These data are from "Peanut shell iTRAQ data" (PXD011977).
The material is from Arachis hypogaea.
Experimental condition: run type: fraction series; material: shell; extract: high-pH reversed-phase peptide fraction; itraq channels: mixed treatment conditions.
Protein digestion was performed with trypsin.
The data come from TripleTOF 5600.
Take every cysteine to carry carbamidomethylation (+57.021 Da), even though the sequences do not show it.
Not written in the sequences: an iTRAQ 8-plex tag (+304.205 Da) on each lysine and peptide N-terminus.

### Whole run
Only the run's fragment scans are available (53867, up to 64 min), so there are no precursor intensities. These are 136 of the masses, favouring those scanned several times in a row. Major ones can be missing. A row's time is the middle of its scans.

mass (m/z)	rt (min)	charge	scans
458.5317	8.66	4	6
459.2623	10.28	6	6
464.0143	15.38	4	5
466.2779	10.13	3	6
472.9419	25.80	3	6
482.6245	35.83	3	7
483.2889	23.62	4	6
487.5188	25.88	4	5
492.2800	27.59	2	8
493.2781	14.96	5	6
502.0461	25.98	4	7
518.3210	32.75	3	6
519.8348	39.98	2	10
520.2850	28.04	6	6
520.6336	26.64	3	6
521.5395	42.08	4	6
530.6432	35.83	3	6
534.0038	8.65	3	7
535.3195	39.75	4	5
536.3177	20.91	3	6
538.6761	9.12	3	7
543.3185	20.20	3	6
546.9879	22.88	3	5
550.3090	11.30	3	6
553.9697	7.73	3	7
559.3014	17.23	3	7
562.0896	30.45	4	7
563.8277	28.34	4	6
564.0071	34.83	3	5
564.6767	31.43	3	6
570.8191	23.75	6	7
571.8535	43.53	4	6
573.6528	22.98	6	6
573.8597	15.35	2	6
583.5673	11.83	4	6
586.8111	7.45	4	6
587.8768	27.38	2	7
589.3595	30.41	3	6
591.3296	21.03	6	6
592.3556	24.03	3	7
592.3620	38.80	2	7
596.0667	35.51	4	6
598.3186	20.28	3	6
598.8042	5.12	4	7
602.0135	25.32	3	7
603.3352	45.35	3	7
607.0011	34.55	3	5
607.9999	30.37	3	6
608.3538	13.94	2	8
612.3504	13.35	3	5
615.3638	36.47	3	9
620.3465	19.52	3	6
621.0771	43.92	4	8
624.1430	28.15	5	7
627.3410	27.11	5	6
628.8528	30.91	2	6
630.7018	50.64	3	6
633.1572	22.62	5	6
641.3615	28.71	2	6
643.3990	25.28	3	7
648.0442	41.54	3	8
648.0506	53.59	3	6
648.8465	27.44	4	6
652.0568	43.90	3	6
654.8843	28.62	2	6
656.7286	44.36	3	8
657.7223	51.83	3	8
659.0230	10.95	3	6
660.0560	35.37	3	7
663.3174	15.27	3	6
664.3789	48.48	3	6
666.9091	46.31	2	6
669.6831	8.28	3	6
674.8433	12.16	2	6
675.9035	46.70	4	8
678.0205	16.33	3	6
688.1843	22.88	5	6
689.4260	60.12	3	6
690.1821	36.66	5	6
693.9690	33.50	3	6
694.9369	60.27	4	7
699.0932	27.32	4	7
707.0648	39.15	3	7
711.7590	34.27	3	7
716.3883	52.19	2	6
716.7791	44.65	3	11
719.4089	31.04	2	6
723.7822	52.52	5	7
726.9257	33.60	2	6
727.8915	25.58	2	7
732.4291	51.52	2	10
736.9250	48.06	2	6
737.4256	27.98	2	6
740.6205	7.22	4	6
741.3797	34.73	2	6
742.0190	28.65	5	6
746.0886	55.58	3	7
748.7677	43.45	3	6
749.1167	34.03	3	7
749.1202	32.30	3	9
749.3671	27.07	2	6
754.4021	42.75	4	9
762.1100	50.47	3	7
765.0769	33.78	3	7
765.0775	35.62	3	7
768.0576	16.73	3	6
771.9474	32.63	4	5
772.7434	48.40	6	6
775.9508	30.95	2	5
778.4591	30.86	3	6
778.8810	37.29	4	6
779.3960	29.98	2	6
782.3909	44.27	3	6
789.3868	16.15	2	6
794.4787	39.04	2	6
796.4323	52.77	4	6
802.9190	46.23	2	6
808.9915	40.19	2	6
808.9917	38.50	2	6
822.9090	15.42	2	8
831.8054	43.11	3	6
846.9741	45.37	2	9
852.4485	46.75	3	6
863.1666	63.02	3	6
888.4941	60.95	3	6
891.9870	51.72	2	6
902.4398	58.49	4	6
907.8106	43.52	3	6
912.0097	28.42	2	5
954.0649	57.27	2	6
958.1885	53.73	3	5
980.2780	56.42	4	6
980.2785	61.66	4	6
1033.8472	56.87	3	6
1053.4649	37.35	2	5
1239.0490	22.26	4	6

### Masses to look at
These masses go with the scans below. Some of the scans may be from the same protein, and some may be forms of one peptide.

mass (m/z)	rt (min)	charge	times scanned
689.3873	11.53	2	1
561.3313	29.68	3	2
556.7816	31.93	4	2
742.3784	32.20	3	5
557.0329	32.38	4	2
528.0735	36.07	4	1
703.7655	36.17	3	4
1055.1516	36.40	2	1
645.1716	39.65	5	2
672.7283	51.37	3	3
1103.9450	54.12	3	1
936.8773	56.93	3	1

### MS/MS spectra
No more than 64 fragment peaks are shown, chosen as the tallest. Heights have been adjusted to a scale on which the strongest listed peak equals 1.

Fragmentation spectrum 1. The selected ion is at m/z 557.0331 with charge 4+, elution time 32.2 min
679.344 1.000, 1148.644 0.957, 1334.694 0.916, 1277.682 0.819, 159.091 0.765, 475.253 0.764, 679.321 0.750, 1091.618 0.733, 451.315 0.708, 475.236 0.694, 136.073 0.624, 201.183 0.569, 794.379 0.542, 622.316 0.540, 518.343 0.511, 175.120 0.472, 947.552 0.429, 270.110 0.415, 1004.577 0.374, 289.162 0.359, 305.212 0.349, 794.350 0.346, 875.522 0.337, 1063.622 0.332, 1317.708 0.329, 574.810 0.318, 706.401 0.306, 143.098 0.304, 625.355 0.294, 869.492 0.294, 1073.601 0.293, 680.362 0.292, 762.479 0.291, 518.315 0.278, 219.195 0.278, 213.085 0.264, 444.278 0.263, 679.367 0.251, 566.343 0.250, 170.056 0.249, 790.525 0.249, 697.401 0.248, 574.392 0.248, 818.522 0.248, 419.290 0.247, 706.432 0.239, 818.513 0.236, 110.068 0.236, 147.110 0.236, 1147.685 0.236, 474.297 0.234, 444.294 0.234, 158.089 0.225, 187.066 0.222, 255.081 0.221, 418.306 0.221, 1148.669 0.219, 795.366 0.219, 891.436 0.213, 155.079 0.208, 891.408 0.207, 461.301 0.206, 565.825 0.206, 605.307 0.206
Shortlist:
1) RLPFEGSGEGPN(deam)GFWNR	98%
Peak assignments: Imm-W at 159.09, y(1) at 175.12, GPN(deam) internal at 270.11, y(2) at 289.16, intact tag at 305.21, y(3) at 475.24, b(8)-H2O^2 at 565.83, b(2) at 574.39, y(4) at 622.32, y(5) at 679.32, a(4) at 790.53, y(6) at 794.35, b(4) at 818.52, y(7) at 891.41, b(5) at 947.55, b(6) at 1004.58, a(7) at 1063.62, b(7)-H2O at 1073.60, b(7) at 1091.62, b(8) at 1148.64, b(9) at 1277.68, b(10) at 1334.69

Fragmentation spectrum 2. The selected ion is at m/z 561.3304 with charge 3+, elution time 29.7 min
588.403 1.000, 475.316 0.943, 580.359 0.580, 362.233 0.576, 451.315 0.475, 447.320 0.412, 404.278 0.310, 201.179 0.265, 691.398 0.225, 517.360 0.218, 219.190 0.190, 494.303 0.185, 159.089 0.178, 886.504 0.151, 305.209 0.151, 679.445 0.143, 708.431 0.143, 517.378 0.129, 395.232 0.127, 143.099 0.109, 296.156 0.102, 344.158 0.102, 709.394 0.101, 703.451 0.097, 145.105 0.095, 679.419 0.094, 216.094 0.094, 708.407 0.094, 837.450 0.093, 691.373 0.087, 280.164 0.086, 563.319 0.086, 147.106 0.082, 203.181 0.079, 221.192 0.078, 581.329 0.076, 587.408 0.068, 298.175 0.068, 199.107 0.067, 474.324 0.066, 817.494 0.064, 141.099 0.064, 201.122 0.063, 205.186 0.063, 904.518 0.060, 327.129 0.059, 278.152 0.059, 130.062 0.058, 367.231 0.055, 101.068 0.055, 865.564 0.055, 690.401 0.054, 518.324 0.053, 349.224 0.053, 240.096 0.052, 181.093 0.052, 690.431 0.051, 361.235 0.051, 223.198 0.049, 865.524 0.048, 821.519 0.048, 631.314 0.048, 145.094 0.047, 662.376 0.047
Shortlist:
1) VLWNSVVEK	90%
Peak assignments: Imm-W at 159.09, intact tag at 305.21, b(1) at 404.28, y(1) at 451.32, b(2) at 517.36, y(2) at 580.36, y(3) at 679.42, b(3) at 703.45, b(4) at 817.49, y(5) at 865.52, b(5)-H2O at 886.50, b(5) at 904.52

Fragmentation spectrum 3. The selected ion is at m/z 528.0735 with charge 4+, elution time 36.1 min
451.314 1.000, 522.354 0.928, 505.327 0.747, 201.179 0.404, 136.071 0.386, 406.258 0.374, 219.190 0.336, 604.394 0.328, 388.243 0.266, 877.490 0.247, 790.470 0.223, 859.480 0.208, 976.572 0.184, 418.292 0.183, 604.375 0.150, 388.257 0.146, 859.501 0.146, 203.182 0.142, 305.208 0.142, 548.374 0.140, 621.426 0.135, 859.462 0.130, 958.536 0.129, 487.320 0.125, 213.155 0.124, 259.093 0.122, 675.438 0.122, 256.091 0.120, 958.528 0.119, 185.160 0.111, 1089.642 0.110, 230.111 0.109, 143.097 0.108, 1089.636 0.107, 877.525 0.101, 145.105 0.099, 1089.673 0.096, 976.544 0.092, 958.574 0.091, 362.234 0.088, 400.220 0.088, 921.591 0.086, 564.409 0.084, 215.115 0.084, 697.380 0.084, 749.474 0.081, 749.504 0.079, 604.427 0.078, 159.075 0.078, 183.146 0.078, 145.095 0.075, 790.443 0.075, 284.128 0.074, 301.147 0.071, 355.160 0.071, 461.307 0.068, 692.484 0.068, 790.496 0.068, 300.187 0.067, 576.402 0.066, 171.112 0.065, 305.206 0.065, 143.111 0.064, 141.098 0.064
Shortlist:
1) TVVADSVIVATGAVAK	99%
Peak assignments: TG internal at 159.08, VA internal at 171.11, ATG internal at 230.11, ATGA internal at 301.15, b(1) at 406.26, y(1) at 451.31, b(2)-H2O at 487.32, b(2) at 505.33, y(2) at 522.35, a(3) at 576.40, b(3) at 604.39, y(3) at 621.43, b(4) at 675.44, y(5) at 749.47, b(5) at 790.47, b(6)-H2O at 859.48, b(6) at 877.49, b(7)-H2O at 958.54, b(7) at 976.57, b(8) at 1089.64

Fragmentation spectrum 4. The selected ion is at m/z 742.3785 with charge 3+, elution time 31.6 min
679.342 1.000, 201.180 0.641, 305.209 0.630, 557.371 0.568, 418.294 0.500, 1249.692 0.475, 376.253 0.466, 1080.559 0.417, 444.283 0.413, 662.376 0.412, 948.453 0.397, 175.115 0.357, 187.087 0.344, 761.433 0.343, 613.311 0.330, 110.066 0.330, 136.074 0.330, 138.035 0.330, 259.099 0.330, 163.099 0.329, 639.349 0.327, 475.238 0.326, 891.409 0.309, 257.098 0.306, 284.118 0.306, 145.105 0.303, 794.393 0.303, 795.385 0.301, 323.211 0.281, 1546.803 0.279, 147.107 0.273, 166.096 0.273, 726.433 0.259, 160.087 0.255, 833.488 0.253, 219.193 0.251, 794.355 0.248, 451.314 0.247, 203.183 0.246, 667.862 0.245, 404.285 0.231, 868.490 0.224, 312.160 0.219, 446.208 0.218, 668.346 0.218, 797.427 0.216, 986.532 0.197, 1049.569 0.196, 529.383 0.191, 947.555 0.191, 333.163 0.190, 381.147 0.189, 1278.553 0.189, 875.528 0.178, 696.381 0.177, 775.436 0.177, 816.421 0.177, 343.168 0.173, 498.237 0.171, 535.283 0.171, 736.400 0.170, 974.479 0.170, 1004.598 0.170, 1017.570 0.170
The same neutral mass as scan 1, in a different charge state. Shared peaks include that scan's b(5), b(6), y(3), y(6) and y(7).
Shortlist:
1) RLPFEGSGEGPN(deam)GFWNR	60%
2) other	40%
Peak assignments: y(7)^2 at 446.21, y(3) at 475.24, b(2)-NH3 at 557.37, b(9)^2 at 639.35, b(10)^2 at 667.86, y(5) at 679.34, y(6) at 794.36, y(7) at 891.41, b(5) at 947.56, b(6) at 1004.60, y(12) at 1278.55, b(12) at 1546.80

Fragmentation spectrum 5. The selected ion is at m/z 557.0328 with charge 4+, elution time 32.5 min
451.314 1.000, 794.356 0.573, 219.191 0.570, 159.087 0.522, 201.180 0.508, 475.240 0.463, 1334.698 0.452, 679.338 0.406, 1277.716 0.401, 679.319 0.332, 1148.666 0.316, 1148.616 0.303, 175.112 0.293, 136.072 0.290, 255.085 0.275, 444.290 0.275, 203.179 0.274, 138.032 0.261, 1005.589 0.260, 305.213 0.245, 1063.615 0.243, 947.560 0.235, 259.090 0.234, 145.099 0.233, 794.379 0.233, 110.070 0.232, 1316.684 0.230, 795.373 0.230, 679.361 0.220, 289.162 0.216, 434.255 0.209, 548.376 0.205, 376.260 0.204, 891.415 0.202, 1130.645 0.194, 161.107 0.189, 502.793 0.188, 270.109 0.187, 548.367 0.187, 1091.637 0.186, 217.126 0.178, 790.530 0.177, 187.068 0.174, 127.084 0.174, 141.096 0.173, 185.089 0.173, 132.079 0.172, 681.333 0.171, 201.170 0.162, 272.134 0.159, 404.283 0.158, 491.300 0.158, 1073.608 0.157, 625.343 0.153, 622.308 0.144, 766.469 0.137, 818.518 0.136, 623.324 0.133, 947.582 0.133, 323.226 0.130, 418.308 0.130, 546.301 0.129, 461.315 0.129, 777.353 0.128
The same precursor as scan 1 and at about the same time. Shared peaks include scan 1's b(4), b(5), b(10), y(2), y(3), y(4), y(6) and y(7).
Shortlist:
1) RLPFEGSGEGPN(deam)GFWNR	99%
Peak assignments: GPN(deam) internal at 270.11, y(2)-NH3 at 272.13, y(2) at 289.16, intact tag at 305.21, b(1) at 461.32, y(3) at 475.24, b(6)^2 at 502.79, y(4) at 622.31, y(6) at 794.36, b(4) at 818.52, y(7) at 891.42, b(5) at 947.56, b(7)-H2O at 1073.61, b(10)-H2O at 1316.68, b(10) at 1334.70

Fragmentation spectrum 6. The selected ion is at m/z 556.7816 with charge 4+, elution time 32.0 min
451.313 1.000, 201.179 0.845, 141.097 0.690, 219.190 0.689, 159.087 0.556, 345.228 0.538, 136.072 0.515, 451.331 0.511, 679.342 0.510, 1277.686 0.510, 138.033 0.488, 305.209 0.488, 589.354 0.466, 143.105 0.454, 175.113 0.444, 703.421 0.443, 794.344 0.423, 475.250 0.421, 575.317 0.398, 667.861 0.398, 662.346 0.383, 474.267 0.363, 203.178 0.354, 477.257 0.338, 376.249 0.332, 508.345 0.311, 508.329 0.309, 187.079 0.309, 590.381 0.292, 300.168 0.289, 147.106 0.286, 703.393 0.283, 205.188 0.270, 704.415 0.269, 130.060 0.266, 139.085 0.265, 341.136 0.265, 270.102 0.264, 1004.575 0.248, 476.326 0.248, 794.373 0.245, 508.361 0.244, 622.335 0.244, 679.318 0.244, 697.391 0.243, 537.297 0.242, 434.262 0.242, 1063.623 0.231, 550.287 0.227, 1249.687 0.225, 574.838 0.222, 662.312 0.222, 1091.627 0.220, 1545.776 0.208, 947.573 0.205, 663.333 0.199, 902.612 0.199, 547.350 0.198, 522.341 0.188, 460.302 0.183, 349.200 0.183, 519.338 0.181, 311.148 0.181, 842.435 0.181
Relative to scan 1, this peptide measures about 1.01 Da lighter. The peaks in common include that scan's b(5), b(6), b(7) and b(9).
Shortlist:
1) RLPFEGSGEGPNGFWNR	90%
Peak assignments: y(3) at 475.25, b(7)-H2O^2 at 537.30, b(8)^2 at 574.84, y(5)-NH3 at 662.31, b(10)^2 at 667.86, y(5) at 679.34, b(5) at 947.57, b(6) at 1004.58, b(7) at 1091.63, b(9) at 1277.69, b(12) at 1545.78

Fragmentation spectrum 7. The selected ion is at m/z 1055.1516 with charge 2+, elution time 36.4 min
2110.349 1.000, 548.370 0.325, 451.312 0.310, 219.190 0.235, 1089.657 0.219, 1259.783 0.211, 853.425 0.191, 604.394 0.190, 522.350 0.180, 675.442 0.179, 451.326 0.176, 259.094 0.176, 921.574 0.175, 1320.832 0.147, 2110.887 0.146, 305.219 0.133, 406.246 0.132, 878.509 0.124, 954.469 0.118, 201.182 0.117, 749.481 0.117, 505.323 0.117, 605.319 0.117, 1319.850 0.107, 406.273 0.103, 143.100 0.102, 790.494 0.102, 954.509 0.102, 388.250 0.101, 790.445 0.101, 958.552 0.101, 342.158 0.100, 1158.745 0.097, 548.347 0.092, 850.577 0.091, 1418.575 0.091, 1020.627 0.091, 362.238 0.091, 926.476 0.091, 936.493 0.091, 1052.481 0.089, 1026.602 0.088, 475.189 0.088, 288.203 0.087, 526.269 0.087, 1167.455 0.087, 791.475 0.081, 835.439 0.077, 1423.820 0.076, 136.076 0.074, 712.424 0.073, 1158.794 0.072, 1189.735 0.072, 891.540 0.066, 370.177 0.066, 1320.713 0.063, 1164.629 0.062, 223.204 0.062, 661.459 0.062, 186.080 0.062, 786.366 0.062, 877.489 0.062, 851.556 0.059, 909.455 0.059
Same neutral mass as scan 3, in a different charge state and at about the same time. Shared peaks include scan 3's b(2), b(3), b(4), b(6), b(8), y(1), y(2) and y(5).
Shortlist:
1) TVVADSVIVATGAVAK	99%
Peak assignments: y(1) at 451.31, b(2) at 505.32, y(2) at 522.35, b(3) at 604.39, b(4) at 675.44, y(5) at 749.48, b(6) at 877.49, y(7) at 921.57, b(7)-H2O at 958.55, y(8) at 1020.63, b(8) at 1089.66

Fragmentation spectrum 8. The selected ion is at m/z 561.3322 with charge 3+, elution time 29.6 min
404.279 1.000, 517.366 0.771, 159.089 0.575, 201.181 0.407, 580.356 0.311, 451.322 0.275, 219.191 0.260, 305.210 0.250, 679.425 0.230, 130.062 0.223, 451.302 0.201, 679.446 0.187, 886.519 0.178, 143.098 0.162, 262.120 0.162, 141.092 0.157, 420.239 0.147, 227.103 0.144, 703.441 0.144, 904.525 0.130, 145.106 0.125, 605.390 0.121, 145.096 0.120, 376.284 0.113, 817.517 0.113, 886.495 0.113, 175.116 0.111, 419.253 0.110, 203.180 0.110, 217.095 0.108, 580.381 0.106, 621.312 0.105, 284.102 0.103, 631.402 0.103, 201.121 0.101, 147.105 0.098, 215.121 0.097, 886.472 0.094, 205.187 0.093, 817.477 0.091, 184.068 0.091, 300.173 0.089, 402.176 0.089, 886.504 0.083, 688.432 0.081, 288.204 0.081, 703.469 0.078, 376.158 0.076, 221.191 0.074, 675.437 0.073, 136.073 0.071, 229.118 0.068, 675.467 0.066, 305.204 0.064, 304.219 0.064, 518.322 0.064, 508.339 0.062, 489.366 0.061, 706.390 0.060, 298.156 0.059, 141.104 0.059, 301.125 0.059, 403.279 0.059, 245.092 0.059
The same precursor as scan 2 and at about the same time. Recurring here: that scan's b(1), b(2), b(3), b(4), b(5), y(1), y(2) and y(3).
Shortlist:
1) VLWNSVVEK	90%
Peak assignments: Imm-W at 159.09, intact tag at 305.21, a(1) at 376.28, b(1) at 404.28, y(1) at 451.32, a(2) at 489.37, b(2) at 517.37, y(2) at 580.36, a(3) at 675.44, y(3) at 679.43, b(3) at 703.44, b(4) at 817.48, b(5)-H2O at 886.50, b(5) at 904.53

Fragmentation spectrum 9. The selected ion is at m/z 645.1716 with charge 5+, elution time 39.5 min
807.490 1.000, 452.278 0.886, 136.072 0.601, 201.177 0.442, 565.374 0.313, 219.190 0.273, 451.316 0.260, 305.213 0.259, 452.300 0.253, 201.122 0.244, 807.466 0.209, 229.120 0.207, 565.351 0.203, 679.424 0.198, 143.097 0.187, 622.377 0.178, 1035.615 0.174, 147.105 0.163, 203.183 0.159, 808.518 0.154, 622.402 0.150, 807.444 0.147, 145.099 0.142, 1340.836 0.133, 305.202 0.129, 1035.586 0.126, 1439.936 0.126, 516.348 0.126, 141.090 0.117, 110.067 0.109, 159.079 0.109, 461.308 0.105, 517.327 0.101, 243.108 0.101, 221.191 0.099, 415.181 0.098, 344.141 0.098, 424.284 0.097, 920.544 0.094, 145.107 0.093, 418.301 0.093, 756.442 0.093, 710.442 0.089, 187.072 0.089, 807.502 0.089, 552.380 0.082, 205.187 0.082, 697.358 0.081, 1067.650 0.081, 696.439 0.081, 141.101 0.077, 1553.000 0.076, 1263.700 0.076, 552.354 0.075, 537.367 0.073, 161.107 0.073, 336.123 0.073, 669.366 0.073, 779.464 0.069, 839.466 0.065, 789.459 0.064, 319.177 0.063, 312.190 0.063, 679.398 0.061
Shortlist:
1) FLGGQLDLDADGYIVTKPGTTK	99%
Peak assignments: GGQ internal at 243.11, intact tag at 305.21, DLDA internal at 415.18, a(1) at 424.28, y(1) at 451.32, b(1) at 452.28, a(2) at 537.37, b(2) at 565.37, b(3) at 622.38, b(4) at 679.40, y(4) at 710.44, b(5)-H2O at 789.46, b(5) at 807.47, y(5) at 807.49, b(6) at 920.54, b(7) at 1035.59, b(9) at 1263.70, y(7) at 1340.84, y(9) at 1553.00

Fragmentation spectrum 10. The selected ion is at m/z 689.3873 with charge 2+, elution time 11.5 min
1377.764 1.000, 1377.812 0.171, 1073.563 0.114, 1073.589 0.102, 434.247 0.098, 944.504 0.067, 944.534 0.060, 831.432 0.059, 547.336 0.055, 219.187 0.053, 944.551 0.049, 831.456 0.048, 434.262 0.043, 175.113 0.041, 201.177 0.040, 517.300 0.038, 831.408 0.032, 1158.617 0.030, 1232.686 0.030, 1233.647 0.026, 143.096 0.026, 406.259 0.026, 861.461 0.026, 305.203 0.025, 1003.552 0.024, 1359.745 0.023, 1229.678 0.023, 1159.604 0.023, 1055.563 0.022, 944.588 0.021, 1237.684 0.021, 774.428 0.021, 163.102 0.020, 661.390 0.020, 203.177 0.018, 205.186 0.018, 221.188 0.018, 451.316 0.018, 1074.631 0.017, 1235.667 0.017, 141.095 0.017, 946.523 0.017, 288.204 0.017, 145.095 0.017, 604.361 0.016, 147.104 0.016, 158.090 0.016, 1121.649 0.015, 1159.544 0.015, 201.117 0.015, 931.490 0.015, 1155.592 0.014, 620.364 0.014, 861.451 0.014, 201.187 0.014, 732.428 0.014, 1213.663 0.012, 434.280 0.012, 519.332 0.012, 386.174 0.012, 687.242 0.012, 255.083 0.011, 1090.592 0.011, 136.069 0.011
Shortlist:
1) EIGGAEAASLR	90%
Peak assignments: y(1)-NH3 at 158.09, y(2) at 288.20, a(1) at 406.26, b(1) at 434.26, y(5) at 517.30, b(2) at 547.34, b(3) at 604.36, b(4) at 661.39, b(5) at 732.43, y(9) at 831.43, b(6) at 861.46, y(10) at 944.50, b(8) at 1003.55, prec at 1377.76

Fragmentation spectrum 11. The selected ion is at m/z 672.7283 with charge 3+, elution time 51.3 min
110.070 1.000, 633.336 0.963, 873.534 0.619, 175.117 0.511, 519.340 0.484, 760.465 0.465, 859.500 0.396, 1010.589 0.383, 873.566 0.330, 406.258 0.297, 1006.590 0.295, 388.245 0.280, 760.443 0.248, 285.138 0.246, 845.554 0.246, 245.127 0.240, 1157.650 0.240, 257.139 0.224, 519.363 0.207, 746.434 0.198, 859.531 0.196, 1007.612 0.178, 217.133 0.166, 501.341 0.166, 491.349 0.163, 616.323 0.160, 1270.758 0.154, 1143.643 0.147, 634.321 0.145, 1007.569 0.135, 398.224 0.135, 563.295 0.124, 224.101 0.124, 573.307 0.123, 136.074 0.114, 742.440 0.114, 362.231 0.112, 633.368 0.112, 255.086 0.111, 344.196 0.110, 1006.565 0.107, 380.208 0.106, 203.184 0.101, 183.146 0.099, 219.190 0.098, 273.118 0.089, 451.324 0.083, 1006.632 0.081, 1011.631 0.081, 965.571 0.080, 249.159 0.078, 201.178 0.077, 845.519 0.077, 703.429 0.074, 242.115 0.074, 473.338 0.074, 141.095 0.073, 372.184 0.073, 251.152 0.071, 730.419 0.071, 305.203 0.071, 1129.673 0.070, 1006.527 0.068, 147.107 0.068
Shortlist:
1) TLPSGIHFLIPFVDR	99%
Peak assignments: Imm-H at 110.07, y(1) at 175.12, PF-CO internal at 217.13, PF internal at 245.13, IH internal at 251.15, y(2)-NH3 at 273.12, PFV internal at 344.20, y(3)-NH3 at 372.18, b(1) at 406.26, a(2) at 491.35, b(2)-H2O at 501.34, b(2) at 519.34, y(5) at 633.34, b(4) at 703.43, b(5)-H2O at 742.44, y(6) at 746.43, b(5) at 760.44, y(7) at 859.50, b(6) at 873.53, y(8) at 1006.57, y(8) 13C at 1007.57, b(7) at 1010.59, y(9) at 1143.64, b(8) at 1157.65, b(9) at 1270.76

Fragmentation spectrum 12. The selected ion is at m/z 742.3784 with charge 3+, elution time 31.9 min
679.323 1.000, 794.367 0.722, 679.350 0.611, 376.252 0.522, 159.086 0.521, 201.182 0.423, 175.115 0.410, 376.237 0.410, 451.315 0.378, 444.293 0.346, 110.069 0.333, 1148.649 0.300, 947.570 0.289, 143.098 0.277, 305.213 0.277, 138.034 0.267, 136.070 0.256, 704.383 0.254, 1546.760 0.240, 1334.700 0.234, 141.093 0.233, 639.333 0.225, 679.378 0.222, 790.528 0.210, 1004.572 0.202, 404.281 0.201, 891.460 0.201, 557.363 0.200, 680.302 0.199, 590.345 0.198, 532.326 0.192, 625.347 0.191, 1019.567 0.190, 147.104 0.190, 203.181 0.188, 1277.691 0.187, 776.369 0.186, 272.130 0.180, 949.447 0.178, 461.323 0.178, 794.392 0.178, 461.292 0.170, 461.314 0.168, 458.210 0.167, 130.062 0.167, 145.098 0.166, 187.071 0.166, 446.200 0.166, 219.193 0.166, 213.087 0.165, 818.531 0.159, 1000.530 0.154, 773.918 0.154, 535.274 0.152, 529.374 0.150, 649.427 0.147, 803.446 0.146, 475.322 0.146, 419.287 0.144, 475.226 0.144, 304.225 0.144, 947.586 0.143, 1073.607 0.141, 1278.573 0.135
The same neutral mass as scan 1, at another charge and at about the same time. The peaks in common include that scan's b(4), b(5), b(6), b(8), b(9), b(10), y(5) and y(6).
Shortlist:
1) RLPFEGSGEGPN(deam)GFWNR	95%
Peak assignments: y(2)-NH3 at 272.13, intact tag at 305.21, y(3)-NH3 at 458.21, b(1) at 461.31, b(2)-NH3 at 557.36, b(9)^2 at 639.33, y(5) at 679.32, a(4) at 790.53, y(6) at 794.37, b(4) at 818.53, b(5) at 947.57, b(6) at 1004.57, b(7)-H2O at 1073.61, b(8) at 1148.65, b(9) at 1277.69, y(12) at 1278.57, b(10) at 1334.70, b(12) at 1546.76

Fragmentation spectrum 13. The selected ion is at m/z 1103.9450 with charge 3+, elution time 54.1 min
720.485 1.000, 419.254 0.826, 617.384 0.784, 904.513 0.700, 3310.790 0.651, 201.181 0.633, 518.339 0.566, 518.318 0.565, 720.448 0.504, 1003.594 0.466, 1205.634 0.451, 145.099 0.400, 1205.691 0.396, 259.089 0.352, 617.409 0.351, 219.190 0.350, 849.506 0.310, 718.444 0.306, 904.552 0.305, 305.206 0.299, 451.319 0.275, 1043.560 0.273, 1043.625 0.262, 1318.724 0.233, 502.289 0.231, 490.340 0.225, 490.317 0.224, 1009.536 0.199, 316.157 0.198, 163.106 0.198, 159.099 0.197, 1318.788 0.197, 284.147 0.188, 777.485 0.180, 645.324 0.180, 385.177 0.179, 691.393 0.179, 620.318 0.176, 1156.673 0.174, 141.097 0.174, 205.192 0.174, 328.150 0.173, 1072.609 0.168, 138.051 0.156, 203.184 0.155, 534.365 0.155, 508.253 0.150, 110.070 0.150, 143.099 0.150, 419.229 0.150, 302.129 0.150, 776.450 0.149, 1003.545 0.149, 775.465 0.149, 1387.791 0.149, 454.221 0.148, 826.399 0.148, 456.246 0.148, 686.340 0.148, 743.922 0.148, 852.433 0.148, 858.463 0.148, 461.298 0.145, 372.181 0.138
Shortlist:
1) NVVTGEVSDLSVNGLFFAIGHEPATK	99%
Peak assignments: Imm-H at 110.07, b(1) at 419.25, y(1) at 451.32, b(2) at 518.32, y(2)-H2O at 534.37, b(3) at 617.38, b(4) at 718.44, y(4) at 720.45, b(5) at 775.47, y(5) at 849.51, b(6) at 904.51, y(7) at 1043.56, b(8)-H2O at 1072.61, y(8) at 1156.67, b(9) at 1205.63, b(10) at 1318.72

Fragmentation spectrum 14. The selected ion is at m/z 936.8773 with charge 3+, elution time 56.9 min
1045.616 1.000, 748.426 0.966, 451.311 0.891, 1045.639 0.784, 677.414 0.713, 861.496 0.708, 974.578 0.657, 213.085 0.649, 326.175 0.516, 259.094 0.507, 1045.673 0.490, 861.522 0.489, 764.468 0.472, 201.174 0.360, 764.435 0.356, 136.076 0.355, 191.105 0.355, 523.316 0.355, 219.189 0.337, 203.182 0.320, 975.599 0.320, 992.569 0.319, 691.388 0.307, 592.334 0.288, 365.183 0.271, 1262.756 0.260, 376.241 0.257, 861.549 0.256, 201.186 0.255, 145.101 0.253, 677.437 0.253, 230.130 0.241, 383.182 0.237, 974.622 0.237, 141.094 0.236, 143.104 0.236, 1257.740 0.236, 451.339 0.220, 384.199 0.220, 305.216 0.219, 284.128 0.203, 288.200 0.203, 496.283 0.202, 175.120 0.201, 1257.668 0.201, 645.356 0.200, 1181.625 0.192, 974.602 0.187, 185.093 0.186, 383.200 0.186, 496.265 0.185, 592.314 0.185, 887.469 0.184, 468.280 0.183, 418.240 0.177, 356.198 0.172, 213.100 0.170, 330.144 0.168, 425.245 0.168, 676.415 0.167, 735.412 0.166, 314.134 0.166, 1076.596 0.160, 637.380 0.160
Shortlist:
1) ASEVGLLAPDLVAYLDISPEK	99%
Peak assignments: Imm-Y at 136.08, SPE internal at 314.13, y(1) at 451.31, b(3) at 592.33, y(3) at 677.41, b(4) at 691.39, b(5) at 748.43, y(4) at 764.44, b(6) at 861.50, b(7) at 974.58, y(6) at 992.57, b(8) at 1045.62

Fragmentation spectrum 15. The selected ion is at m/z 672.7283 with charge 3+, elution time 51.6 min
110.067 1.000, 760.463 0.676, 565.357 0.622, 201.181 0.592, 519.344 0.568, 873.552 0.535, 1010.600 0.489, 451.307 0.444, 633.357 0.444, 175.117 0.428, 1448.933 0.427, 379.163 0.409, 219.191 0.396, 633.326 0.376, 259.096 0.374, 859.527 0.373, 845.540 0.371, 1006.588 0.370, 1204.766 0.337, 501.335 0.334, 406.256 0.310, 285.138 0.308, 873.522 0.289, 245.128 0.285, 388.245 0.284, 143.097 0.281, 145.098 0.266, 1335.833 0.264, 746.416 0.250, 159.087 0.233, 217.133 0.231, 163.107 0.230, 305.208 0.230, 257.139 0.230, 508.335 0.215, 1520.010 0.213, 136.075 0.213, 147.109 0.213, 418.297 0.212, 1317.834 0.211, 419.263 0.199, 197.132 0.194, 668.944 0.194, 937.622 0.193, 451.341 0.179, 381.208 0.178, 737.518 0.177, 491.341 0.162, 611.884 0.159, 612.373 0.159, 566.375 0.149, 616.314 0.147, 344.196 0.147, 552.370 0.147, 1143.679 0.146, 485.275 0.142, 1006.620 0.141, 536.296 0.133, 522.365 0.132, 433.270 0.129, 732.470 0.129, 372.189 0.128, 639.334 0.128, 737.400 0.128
Same precursor as scan 11 and at about the same time. The peaks in common include that scan's b(1), b(2), b(6), b(7), y(1), y(5), y(6) and y(8).
Shortlist:
1) TLPSGIHFLIPFVDR	99%
Peak assignments: y(1) at 175.12, intact tag at 305.21, PFV internal at 344.20, y(3)-NH3 at 372.19, b(1) at 406.26, a(2) at 491.34, b(2)-H2O at 501.34, b(2) at 519.34, y(5)-NH3 at 616.31, y(5) at 633.33, y(6) at 746.42, b(5) at 760.46, a(6) at 845.54, b(6) at 873.52, y(8) at 1006.59, b(7) at 1010.60

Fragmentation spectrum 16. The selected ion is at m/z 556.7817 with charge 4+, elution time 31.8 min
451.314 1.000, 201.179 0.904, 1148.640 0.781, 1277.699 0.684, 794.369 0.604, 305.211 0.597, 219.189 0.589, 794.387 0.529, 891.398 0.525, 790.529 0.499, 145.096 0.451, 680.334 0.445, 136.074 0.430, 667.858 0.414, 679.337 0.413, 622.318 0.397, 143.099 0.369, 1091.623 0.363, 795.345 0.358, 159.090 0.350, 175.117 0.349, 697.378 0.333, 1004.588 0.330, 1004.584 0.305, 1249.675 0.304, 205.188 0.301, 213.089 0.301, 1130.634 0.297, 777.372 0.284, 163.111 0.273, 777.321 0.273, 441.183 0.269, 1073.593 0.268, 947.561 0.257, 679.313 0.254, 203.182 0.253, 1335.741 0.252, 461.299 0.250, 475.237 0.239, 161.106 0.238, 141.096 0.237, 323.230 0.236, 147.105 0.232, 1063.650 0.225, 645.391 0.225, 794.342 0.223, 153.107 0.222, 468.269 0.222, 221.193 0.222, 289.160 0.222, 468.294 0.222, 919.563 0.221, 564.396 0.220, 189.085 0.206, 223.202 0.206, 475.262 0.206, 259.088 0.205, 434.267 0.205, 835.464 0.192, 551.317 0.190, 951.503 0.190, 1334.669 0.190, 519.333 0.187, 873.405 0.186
The same precursor as scan 6 and at about the same time. Shared peaks include scan 6's b(5), b(6), b(7), b(9), b(10)^2, y(3) and y(5).
Shortlist:
1) RLPFEGSGEGPNGFWNR	99%
Peak assignments: Imm-W at 159.09, y(1) at 175.12, y(2) at 289.16, intact tag at 305.21, y(3) at 475.24, y(4) at 622.32, b(10)^2 at 667.86, y(5) at 679.34, y(7)-NH3 at 873.41, a(5) at 919.56, b(5) at 947.56, b(6) at 1004.58, b(7)-H2O at 1073.59, b(7) at 1091.62, b(8)-H2O at 1130.63, b(8) at 1148.64, b(9) at 1277.70

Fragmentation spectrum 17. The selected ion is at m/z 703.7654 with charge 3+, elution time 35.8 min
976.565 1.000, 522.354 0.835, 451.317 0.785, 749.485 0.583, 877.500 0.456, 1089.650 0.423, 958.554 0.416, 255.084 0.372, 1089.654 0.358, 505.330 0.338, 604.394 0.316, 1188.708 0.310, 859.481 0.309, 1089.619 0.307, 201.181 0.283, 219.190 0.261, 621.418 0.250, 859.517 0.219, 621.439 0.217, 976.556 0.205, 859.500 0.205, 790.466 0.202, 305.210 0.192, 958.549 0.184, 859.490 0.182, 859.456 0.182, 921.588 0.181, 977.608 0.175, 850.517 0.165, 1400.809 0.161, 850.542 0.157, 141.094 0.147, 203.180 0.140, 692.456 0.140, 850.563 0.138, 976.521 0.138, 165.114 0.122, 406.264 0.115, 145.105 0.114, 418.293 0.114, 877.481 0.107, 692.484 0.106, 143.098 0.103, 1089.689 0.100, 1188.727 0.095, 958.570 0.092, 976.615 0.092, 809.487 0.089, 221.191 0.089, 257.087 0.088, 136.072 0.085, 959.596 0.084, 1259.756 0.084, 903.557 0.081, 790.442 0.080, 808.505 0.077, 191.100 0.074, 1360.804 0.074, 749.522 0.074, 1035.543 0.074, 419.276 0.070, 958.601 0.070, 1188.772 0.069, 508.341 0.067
Same neutral mass as scan 3, at another charge and at about the same time. Shared peaks include that scan's b(5), b(6), b(7), b(8), y(1), y(2), y(3) and y(5).
Shortlist:
1) TVVADSVIVATGAVAK	99%
Peak assignments: b(1) at 406.26, y(1) at 451.32, b(2) at 505.33, y(2) at 522.35, b(3) at 604.39, y(3) at 621.42, y(4) at 692.46, y(5) at 749.49, b(5) at 790.47, y(6) at 850.54, b(6)-H2O at 859.48, b(6) at 877.50, y(7)-H2O at 903.56, b(7)-H2O at 958.55, b(7) at 976.57, b(8) at 1089.65, b(9) at 1188.71, b(10) at 1259.76, b(11) at 1360.80

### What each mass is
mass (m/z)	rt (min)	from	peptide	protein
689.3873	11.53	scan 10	EIGGAEAASLR	Band 7 domain-containing protein (A0A445EIG7)
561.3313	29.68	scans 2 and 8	VLWNSVVEK	Thioredoxin reductase (A0A444WV29)
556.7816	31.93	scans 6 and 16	RLPFEGSGEGPNGFWNR	Thioredoxin reductase (A0A444WV29)
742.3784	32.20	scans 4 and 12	RLPFEGSGEGPN(deam)GFWNR	Thioredoxin reductase (A0A444WV29)
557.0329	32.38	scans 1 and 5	RLPFEGSGEGPN(deam)GFWNR	Thioredoxin reductase (A0A444WV29)
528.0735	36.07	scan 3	TVVADSVIVATGAVAK	Thioredoxin reductase (A0A444WV29)
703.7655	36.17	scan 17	TVVADSVIVATGAVAK	Thioredoxin reductase (A0A444WV29)
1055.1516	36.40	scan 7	TVVADSVIVATGAVAK	Thioredoxin reductase (A0A444WV29)
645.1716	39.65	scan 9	FLGGQLDLDADGYIVTKPGTTK	Thioredoxin reductase (A0A444WV29)
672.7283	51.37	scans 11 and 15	TLPSGIHFLIPFVDR	Band 7 domain-containing protein (A0A445EIG7)
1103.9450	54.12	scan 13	NVVTGEVSDLSVNGLFFAIGHEPATK	Thioredoxin reductase (A0A444WV29)
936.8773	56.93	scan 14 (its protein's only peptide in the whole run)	ASEVGLLAPDLVAYLDISPEK	Thymidylate kinase (A0A445AJI4) (rests on one peptide)

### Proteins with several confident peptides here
- Scans 1, 2, 3, 5, 6, 7, 8, 9, 12, 13, 16 and 17: 5 peptides of Thioredoxin reductase (Ahy_Scaffold1g107240, A0A444WV29). These scans cover residues 147-179, 249-257 and 274-321 of its 370 residues. Scan 4 may belong here too.
- Scans 10, 11 and 15: 2 peptides of Band 7 domain-containing protein (Ahy_A02g009817, A0A445EIG7). These scans cover residues 88-102 and 303-313 of its 412 residues.